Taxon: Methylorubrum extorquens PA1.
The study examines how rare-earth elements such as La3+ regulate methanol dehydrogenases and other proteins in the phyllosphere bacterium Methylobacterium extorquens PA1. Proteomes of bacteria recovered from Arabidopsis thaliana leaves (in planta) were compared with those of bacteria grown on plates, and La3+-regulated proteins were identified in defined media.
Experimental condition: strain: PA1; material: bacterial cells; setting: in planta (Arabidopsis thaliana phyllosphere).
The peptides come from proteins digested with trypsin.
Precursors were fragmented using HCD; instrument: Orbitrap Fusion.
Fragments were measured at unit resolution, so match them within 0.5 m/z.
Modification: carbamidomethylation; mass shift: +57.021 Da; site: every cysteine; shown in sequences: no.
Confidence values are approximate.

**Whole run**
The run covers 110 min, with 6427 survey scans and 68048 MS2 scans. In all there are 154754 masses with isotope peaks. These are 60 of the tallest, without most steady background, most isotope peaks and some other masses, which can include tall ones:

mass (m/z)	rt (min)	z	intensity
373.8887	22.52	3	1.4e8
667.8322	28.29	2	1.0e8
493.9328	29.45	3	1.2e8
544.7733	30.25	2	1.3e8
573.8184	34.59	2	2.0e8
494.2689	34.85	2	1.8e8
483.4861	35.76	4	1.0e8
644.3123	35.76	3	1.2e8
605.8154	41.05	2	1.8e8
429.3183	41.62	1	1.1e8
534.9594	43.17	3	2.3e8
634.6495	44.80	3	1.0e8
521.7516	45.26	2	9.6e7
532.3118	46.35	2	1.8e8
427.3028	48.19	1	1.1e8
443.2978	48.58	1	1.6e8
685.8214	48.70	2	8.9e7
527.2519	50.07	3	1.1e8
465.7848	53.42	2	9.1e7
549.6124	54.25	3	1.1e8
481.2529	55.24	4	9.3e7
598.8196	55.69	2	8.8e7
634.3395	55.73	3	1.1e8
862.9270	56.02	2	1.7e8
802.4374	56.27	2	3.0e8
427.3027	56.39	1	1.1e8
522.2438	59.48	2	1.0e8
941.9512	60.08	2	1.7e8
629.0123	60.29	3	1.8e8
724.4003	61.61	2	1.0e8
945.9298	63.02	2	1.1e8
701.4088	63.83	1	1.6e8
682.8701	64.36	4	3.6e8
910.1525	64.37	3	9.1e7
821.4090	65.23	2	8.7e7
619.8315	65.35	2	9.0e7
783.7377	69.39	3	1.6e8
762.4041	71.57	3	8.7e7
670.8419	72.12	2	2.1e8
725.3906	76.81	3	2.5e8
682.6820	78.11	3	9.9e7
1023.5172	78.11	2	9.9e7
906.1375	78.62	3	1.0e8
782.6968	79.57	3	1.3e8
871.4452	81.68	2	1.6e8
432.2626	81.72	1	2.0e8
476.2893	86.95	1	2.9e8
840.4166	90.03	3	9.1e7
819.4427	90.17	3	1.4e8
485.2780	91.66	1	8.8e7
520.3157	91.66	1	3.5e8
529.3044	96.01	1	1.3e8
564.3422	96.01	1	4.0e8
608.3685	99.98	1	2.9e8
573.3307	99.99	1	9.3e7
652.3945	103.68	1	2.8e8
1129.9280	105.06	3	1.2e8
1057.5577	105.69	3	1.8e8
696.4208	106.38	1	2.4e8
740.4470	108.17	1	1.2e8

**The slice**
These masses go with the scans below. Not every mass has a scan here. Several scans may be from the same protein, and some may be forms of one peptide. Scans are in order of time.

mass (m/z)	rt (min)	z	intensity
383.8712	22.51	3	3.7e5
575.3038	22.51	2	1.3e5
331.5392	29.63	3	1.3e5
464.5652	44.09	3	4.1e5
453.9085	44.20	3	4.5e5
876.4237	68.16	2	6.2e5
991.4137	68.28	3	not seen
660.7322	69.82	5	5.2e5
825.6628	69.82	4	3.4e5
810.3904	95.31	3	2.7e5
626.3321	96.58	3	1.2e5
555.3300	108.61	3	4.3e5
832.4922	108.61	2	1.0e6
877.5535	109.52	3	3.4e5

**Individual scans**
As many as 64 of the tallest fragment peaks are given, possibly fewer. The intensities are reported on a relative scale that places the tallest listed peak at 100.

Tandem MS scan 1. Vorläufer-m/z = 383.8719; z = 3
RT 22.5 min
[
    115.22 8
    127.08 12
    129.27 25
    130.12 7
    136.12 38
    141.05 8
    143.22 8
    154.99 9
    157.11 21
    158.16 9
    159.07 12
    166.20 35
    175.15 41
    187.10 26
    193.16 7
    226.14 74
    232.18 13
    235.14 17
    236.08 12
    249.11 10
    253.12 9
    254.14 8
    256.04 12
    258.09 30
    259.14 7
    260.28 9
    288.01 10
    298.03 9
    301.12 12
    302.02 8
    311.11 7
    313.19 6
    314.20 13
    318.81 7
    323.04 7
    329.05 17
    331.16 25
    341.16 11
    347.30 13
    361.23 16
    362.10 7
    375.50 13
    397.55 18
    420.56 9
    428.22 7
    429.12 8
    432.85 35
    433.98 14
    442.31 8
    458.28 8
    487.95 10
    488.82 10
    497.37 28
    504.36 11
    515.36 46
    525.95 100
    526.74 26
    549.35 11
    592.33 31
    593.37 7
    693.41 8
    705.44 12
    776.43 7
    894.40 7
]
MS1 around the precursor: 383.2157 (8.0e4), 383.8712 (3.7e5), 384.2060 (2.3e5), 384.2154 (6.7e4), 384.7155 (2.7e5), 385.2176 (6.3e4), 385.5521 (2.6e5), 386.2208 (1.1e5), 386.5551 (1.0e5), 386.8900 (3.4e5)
What each peak is:
m/z 175.15: y1 +R
m/z 331.16: y2 +R
m/z 166.20: y2²⁺
m/z 397.55: y6²⁺
m/z 432.85: y7²⁺ +A
m/z 497.37: y8²⁺ +E
m/z 525.95: y9²⁺ +G
m/z 157.11: b2 +VG
m/z 313.19: y2-H2O
m/z 314.20: y2-NH3
m/z 592.33: y4-NH3
m/z 776.43: y6-NH3
m/z 258.09: a3
m/z 136.12: Y immonium
m/z 593.37: y4-NH3 13C
Candidate: VGEAAIYDRR (confidence 99%)
From: a variant or close relative of Peptidase S9 prolyl oligopeptidase catalytic domain-containing protein (Q8RPA3, Methylorubrum extorquens)

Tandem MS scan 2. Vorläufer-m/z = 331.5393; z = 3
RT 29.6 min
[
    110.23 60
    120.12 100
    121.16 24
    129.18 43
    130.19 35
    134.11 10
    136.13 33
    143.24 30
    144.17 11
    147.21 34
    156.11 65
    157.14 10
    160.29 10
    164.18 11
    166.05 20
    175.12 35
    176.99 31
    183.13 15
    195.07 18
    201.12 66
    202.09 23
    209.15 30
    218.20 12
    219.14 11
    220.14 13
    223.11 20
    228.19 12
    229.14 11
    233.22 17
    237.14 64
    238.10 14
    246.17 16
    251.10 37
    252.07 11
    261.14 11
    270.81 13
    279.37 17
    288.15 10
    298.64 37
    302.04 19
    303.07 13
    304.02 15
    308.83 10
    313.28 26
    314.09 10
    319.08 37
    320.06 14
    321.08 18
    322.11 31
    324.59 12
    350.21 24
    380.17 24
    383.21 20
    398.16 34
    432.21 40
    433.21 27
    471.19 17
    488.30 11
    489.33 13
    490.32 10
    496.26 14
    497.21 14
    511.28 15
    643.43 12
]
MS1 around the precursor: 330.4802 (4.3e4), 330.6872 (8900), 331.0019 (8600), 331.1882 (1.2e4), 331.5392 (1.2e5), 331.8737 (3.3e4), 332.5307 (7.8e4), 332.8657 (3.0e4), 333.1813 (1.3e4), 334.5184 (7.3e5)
What each peak is:
m/z 147.21: y1 +K
m/z 246.17: y2 +V
m/z 383.21: y3 +H
m/z 496.26: y4 +L
m/z 643.43: y5 +F
m/z 298.64: y7³⁺ +HL
m/z 237.14: b2 +VH
m/z 350.21: b3 +L
m/z 497.21: b4 +F
m/z 129.18: y1-H2O
m/z 228.19: y2-H2O
m/z 209.15: a2
m/z 322.11: y5²⁺ or a3
m/z 110.23: H immonium
m/z 120.12: F immonium
Candidate: VHLFLHVK (confidence 99%)
From: GTPase Era (era, A0AAX3WLM6, Methylorubrum extorquens)

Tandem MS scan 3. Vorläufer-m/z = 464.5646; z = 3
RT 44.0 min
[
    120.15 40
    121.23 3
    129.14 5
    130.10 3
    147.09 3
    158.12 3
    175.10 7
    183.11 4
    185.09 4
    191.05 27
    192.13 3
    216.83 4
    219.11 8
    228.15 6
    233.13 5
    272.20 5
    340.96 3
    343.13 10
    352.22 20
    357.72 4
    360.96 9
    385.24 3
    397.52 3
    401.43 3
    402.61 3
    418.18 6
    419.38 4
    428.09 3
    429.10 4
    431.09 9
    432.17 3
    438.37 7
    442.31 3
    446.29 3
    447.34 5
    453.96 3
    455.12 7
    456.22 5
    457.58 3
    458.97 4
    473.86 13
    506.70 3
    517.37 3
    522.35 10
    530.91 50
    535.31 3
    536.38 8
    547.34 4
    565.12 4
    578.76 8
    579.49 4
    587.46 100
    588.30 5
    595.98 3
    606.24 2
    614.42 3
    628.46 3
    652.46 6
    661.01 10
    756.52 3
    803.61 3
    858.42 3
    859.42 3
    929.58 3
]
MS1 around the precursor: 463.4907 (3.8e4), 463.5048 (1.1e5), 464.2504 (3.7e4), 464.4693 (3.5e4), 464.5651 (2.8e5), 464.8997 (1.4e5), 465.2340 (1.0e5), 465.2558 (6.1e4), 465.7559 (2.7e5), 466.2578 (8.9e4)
What each peak is:
m/z 175.10: y1 +R
m/z 418.18: y3 +WG
m/z 547.34: y4 +E
m/z 352.22: y5²⁺ +R
m/z 438.37: y7²⁺ +GD
m/z 473.86: y8²⁺ +A
m/z 530.91: y9²⁺ +N
m/z 587.46: y10²⁺ +L
m/z 661.01: y11²⁺ +F
m/z 219.11: b2 +AF
m/z 446.29: b4 +LN
m/z 517.37: b5 +A
m/z 191.05: a2
m/z 578.76: y10-NH3²⁺ or y10-H2O²⁺
m/z 120.15: F immonium
Candidate: AFLNAGDREWGR (confidence 99%)
From: a variant or close relative of Peptidase S9 prolyl oligopeptidase catalytic domain-containing protein (Q8RPA3, Methylorubrum extorquens)

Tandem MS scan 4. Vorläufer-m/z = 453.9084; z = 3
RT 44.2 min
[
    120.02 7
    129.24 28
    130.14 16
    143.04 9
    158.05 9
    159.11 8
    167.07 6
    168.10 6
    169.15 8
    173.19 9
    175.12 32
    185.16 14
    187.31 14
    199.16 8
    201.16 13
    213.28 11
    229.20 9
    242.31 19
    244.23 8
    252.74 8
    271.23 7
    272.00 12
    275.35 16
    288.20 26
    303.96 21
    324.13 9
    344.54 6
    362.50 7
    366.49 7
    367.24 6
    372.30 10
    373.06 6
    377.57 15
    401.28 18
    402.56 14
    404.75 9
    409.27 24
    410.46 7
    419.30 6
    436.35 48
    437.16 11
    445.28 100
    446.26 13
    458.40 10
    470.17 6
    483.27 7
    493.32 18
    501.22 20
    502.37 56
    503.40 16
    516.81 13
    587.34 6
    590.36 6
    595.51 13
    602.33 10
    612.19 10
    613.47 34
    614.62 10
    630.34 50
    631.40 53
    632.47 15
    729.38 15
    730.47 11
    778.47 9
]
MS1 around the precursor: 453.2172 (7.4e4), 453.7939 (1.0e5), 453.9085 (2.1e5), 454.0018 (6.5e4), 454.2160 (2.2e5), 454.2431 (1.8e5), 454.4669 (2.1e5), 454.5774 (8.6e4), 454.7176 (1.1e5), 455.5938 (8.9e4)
What each peak is:
m/z 175.12: y1 +R
m/z 288.20: y2 +L
m/z 401.28: y3 +I
m/z 201.16: y3²⁺
m/z 502.37: y4 +T
m/z 631.40: y5 +E
m/z 129.24: b3²⁺ +KGA
m/z 372.30: b4 +D
m/z 501.22: b5 +E
m/z 630.34: b6 +E
m/z 729.38: b7 +V
m/z 271.23: y2-NH3
m/z 168.10: b2-H2O
m/z 169.15: b2-NH3
m/z 483.27: b5-H2O
m/z 229.20: a3
m/z 158.05: a2 or y1-NH3
m/z 503.40: y4 13C
m/z 632.47: y5 13C
Candidate: KGADEEVETILR (confidence 99%)
From: GTPase Era (era, A0AAX3WLM6, Methylorubrum extorquens)

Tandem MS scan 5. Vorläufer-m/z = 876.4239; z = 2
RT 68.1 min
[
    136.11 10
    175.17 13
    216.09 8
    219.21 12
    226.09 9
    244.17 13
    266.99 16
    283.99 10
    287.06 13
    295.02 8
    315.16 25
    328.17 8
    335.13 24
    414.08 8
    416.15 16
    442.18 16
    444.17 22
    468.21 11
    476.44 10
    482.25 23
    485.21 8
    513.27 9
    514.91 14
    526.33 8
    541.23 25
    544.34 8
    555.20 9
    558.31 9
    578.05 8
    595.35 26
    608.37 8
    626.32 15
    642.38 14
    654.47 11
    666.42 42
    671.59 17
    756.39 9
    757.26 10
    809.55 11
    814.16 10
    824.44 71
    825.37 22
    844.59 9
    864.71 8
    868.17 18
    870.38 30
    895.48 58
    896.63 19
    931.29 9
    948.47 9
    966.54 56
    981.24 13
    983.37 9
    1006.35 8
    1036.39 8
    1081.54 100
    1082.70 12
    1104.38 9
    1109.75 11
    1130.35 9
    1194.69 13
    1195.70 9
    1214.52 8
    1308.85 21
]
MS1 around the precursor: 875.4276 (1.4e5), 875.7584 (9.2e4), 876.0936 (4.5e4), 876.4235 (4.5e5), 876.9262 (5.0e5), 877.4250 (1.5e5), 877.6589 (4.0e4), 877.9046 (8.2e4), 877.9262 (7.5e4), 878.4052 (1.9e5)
What each peak is:
m/z 175.17: y1 +R
m/z 335.13: y2 +C
m/z 482.25: y3 +F
m/z 595.35: y4 +L
m/z 666.42: y5 +A
m/z 824.44: y7 +GT
m/z 895.48: y8 +A
m/z 966.54: y9 +A
m/z 1081.54: y10 +D
m/z 1194.69: y11 +L
m/z 244.17: b3 +VSG
m/z 315.16: b4 +A
m/z 444.17: b5 +E
m/z 558.31: b6 +N
m/z 948.47: y9-H2O
m/z 226.09: b3-H2O
m/z 541.23: b6-NH3
m/z 216.09: a3
m/z 416.15: a5
m/z 825.37: y7 13C
m/z 896.63: y8 13C
m/z 1082.70: y10 13C
m/z 1195.70: y11 13C
Candidate: VSGAENLDAAGTALFCR (confidence 99%)
From: Peptidase S9 prolyl oligopeptidase catalytic domain-containing protein (Q8RPA3, Methylorubrum extorquens)

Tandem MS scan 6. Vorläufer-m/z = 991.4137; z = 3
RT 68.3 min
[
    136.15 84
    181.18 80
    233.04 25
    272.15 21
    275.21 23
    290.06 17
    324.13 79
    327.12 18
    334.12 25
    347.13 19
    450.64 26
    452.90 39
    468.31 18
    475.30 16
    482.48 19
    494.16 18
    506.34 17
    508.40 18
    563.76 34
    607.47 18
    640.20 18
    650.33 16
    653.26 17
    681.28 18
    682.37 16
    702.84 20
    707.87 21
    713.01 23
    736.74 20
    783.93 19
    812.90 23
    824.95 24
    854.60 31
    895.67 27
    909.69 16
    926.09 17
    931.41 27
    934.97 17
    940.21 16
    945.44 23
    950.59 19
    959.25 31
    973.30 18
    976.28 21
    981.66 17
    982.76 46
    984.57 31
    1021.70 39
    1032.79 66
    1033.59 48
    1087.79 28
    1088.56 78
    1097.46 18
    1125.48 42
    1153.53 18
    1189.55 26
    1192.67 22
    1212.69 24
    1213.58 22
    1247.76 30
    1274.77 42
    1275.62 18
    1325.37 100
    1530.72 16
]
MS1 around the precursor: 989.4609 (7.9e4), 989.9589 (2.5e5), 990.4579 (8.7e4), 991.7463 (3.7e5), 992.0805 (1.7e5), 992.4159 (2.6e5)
What each peak is:
m/z 275.21: y2 +KK
m/z 653.26: y5 +ACF
m/z 327.12: y5²⁺
m/z 1125.48: y9
m/z 563.76: y9²⁺
m/z 1212.69: y10 +S
m/z 707.87: y12²⁺ +SD
m/z 959.25: y17²⁺
m/z 1032.79: y18²⁺ +F
m/z 1274.77: y23²⁺
m/z 1325.37: y24²⁺ +T
m/z 324.13: b2 +YC
m/z 973.30: b18²⁺
m/z 812.90: y14-H2O²⁺
m/z 650.33: b6-H2O
m/z 136.15: Y immonium
m/z 1213.58: y10 13C
Candidate: YCTGDALQFCGGIDSDSPEMDACFKK (confidence 90%)
From: 3',5'-cyclic-nucleotide phosphodiesterase (KEC54_06720, A0A1P8QJA7, Methylorubrum extorquens)

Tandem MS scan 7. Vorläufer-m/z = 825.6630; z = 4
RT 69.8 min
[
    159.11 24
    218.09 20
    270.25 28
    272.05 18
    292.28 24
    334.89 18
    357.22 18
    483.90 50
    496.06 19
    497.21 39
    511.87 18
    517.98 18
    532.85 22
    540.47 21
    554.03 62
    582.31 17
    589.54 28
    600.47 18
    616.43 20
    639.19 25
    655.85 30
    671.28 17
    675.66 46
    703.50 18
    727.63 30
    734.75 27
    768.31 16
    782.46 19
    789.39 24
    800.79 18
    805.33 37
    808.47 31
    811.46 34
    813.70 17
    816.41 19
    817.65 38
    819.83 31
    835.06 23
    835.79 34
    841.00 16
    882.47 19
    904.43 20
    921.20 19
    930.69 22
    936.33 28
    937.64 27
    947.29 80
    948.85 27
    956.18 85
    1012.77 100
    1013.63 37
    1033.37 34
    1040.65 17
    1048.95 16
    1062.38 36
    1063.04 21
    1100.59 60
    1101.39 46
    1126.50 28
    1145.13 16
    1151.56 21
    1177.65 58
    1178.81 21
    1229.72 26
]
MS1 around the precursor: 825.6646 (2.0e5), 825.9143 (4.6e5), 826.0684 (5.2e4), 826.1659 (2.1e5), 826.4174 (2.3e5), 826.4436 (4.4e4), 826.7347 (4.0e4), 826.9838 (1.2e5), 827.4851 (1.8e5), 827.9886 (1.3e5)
What each peak is:
m/z 292.28: y5²⁺
m/z 904.43: y8 +AYS
m/z 1100.59: y10 +PV
m/z 1229.72: y11 +E
m/z 956.18: y17²⁺
m/z 1012.77: y18²⁺ +L
m/z 675.66: y18³⁺
m/z 1062.38: y19²⁺ +V
m/z 1126.50: y21²⁺ +GA
m/z 936.33: b9
m/z 554.03: b11²⁺ +IG
m/z 1177.65: b12 +A
m/z 1101.39: y10 13C
m/z 1178.81: b12 13C
Candidate: VLAAHEEADIGAVLQDAETHEPVAYSVTHAR (confidence 90%)
From: Peptidase S9 prolyl oligopeptidase catalytic domain-containing protein (Q8RPA3, Methylorubrum extorquens)

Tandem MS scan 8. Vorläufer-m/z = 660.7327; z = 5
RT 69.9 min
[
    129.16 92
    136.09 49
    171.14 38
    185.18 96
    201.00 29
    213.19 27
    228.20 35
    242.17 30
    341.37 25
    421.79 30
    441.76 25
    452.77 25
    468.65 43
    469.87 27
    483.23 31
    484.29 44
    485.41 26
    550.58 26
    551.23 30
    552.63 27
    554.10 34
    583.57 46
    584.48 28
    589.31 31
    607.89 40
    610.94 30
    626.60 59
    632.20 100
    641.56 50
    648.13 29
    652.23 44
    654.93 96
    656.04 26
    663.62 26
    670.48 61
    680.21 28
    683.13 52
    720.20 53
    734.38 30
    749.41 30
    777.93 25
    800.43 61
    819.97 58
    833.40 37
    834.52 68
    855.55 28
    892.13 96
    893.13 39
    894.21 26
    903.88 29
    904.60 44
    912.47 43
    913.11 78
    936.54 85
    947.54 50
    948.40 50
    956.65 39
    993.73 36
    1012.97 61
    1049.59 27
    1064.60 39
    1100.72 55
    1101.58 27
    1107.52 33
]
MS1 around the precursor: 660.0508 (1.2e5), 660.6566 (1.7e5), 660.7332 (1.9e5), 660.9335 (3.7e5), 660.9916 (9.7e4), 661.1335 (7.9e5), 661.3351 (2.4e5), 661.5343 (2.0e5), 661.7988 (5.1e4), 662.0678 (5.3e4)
The same neutral mass as scan 7, in a different charge state and at about the same time. Shared peaks include scan 7's b9, b11²⁺, y8 and y10.
What each peak is:
m/z 484.29: y4
m/z 583.57: y5 +V
m/z 670.48: y6 +S
m/z 833.40: y7 +Y
m/z 904.60: y8 +A
m/z 452.77: y8²⁺
m/z 1100.72: y10 +PV
m/z 834.52: y15²⁺
m/z 892.13: y16²⁺ +D
m/z 213.19: b2 +VL
m/z 936.54: b9
m/z 1049.59: b10 +I
m/z 554.10: b11²⁺ +G
m/z 185.18: a2
m/z 136.09: Y immonium
m/z 1101.58: y10 13C
Candidate: VLAAHEEADIGAVLQDAETHEPVAYSVTHAR (confidence 99%)
From: Peptidase S9 prolyl oligopeptidase catalytic domain-containing protein (Q8RPA3, Methylorubrum extorquens)

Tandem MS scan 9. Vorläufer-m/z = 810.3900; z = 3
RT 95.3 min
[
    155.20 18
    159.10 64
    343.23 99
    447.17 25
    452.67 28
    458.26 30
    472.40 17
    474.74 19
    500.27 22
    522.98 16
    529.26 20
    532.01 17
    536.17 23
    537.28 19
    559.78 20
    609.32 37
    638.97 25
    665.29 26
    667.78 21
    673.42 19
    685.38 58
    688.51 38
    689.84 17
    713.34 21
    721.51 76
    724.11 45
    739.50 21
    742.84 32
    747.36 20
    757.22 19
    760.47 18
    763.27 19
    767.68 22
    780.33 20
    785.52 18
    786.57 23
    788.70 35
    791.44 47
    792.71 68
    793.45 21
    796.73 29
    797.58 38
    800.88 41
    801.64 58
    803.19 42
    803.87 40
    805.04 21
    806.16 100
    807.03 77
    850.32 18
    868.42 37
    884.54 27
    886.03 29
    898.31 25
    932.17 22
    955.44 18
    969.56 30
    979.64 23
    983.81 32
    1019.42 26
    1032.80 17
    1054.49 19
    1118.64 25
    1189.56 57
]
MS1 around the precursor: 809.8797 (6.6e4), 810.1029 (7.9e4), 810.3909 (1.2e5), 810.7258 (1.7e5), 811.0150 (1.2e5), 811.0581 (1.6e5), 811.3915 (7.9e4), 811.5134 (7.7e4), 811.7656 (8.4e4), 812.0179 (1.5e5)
What each peak is:
m/z 343.23: y3 +PAR
m/z 458.26: y4 +D
m/z 529.26: y5 +A
m/z 685.38: y7 +GV
m/z 884.54: y9 +AQ
m/z 1054.49: y11 +AV
m/z 474.74: b8²⁺
m/z 1019.42: b9 +A
m/z 1118.64: b10 +V
m/z 559.78: b10²⁺
m/z 1189.56: b11 +A
m/z 688.51: b12²⁺ +W
m/z 724.11: b13²⁺ +A
m/z 500.27: b4-H2O
m/z 159.10: W immonium
Candidate: RMDDDLSDAVAWAVAQGVADPAR (confidence 99%)
From: Peptidase S9 prolyl oligopeptidase catalytic domain-containing protein (Q8RPA3, Methylorubrum extorquens)

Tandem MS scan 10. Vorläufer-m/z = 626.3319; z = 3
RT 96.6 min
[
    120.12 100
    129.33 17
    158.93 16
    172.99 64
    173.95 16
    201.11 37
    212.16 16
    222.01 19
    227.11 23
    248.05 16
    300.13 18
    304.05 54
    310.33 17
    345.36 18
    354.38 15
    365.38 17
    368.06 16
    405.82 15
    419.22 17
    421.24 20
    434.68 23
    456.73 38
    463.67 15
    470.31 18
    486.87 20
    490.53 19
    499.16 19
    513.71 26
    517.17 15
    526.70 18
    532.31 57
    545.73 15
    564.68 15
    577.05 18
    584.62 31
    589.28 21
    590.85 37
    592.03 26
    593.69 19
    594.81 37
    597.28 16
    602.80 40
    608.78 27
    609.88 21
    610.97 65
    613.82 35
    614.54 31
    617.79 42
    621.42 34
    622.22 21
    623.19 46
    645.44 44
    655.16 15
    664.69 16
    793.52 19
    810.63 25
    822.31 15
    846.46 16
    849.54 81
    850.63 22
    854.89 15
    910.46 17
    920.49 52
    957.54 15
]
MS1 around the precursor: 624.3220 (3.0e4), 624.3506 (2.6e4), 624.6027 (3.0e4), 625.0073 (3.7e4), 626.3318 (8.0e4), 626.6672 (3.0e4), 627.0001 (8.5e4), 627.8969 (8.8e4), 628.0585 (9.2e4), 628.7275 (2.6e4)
What each peak is:
m/z 304.05: y2 +ER
m/z 419.22: y3 +D
m/z 532.31: y4 +I
m/z 645.44: y5 +L
m/z 849.54: y7 +GF
m/z 920.49: y8 +A
m/z 201.11: b2 +SL
m/z 300.13: b3 +V
m/z 405.82: b8²⁺
m/z 957.54: b9 +F
m/z 470.31: b9-H2O²⁺
m/z 120.12: F immonium
m/z 850.63: y7 13C
Candidate: SLVIENPGFAGFLIDER (confidence 99%)
From: Peptidase S9 prolyl oligopeptidase catalytic domain-containing protein (Q8RPA3, Methylorubrum extorquens)

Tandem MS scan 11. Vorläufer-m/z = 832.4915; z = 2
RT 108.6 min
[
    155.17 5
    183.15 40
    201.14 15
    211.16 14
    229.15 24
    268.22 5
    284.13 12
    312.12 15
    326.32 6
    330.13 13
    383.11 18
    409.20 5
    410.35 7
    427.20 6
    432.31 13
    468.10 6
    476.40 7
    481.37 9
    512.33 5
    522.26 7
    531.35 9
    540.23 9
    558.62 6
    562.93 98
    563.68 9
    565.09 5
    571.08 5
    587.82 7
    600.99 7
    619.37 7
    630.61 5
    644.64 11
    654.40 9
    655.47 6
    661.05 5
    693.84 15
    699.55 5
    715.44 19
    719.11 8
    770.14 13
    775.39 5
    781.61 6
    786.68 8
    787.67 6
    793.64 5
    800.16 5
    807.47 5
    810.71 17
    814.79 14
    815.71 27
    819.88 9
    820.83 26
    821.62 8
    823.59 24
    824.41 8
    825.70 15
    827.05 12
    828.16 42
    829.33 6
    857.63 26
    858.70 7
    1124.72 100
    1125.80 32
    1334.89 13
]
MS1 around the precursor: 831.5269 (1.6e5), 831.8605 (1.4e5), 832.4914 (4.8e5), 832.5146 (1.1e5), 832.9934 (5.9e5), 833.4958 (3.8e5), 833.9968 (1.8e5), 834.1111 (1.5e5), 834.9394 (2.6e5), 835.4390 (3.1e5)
What each peak is:
m/z 432.31: y4
m/z 531.35: y5 +V
m/z 644.64: y6 +I
m/z 715.44: y7 +A
m/z 786.68: y8 +A
m/z 857.63: y9 +A
m/z 1124.72: y12 +PGI
m/z 562.93: y12²⁺
m/z 1334.89: y14 +PI
m/z 229.15: b2 +DL
m/z 330.13: b3 +T
m/z 427.20: b4 +P
m/z 540.23: b5 +I
m/z 807.47: b8 +PGI
m/z 211.16: b2-H2O
m/z 312.12: b3-H2O
m/z 409.20: b4-H2O
m/z 522.26: b5-H2O
m/z 201.14: a2
m/z 512.33: a5
m/z 823.59: p-H2O²⁺
m/z 858.70: y9 13C
m/z 1125.80: y12 13C
Candidate: DLTPIPGIAAAIVGLSR (confidence 99%)
From: Peptidase S9 prolyl oligopeptidase catalytic domain-containing protein (Q8RPA3, Methylorubrum extorquens)

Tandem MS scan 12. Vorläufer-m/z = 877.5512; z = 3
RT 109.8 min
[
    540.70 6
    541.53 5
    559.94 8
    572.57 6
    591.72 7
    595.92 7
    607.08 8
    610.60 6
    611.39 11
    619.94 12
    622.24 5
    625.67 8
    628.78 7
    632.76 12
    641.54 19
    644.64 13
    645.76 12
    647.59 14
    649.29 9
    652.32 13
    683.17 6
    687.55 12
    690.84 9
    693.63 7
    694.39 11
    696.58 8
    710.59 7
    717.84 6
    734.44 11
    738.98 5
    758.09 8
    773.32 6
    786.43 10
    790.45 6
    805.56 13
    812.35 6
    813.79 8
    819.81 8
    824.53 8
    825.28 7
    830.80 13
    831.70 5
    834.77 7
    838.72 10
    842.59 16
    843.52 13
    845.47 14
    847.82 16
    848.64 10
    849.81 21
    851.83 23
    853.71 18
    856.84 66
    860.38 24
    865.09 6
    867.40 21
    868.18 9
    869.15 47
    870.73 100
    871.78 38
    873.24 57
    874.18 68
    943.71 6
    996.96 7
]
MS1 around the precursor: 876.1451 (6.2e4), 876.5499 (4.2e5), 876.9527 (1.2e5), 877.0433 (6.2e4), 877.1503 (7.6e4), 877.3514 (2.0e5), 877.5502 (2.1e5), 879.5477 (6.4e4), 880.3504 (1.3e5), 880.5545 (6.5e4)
What each peak is: none made
Candidate: unassigned

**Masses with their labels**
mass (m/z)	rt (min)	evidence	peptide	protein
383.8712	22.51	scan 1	VGEAAIYDRR	a variant or close relative of Peptidase S9 prolyl oligopeptidase catalytic domain-containing protein (Q8RPA3)
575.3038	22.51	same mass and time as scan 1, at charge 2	VGEAAIYDRR	a variant or close relative of Peptidase S9 prolyl oligopeptidase catalytic domain-containing protein (Q8RPA3)
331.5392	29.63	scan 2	VHLFLHVK	era
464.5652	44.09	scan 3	AFLNAGDREWGR	a variant or close relative of Peptidase S9 prolyl oligopeptidase catalytic domain-containing protein (Q8RPA3)
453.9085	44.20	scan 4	KGADEEVETILR	era
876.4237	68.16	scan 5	VSGAENLDAAGTALFCR	Peptidase S9 prolyl oligopeptidase catalytic domain-containing protein (Q8RPA3)
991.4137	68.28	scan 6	YCTGDALQFCGGIDSDSPEMDACFKK	3',5'-cyclic-nucleotide phosphodiesterase (A0A1P8QJA7)
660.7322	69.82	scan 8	VLAAHEEADIGAVLQDAETHEPVAYSVTHAR	Peptidase S9 prolyl oligopeptidase catalytic domain-containing protein (Q8RPA3)
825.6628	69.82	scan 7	VLAAHEEADIGAVLQDAETHEPVAYSVTHAR	Peptidase S9 prolyl oligopeptidase catalytic domain-containing protein (Q8RPA3)
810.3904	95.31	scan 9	RMDDDLSDAVAWAVAQGVADPAR	Peptidase S9 prolyl oligopeptidase catalytic domain-containing protein (Q8RPA3)
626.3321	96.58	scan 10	SLVIENPGFAGFLIDER	Peptidase S9 prolyl oligopeptidase catalytic domain-containing protein (Q8RPA3)
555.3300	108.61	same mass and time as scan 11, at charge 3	DLTPIPGIAAAIVGLSR	Peptidase S9 prolyl oligopeptidase catalytic domain-containing protein (Q8RPA3)
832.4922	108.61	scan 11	DLTPIPGIAAAIVGLSR	Peptidase S9 prolyl oligopeptidase catalytic domain-containing protein (Q8RPA3)
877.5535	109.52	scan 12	unknown	-

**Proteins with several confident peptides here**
- Scans 1, 3, 5, 7, 8, 9, 10 and 11: 7 peptides of Peptidase S9 prolyl oligopeptidase catalytic domain-containing protein (Q8RPA3, Methylorubrum extorquens) or of its close relatives.
- Scans 2 and 4: 2 peptides of GTPase Era (era, A0AAX3WLM6, Methylorubrum extorquens). These scans cover residues 124-135 and 297-304 of its 326 residues.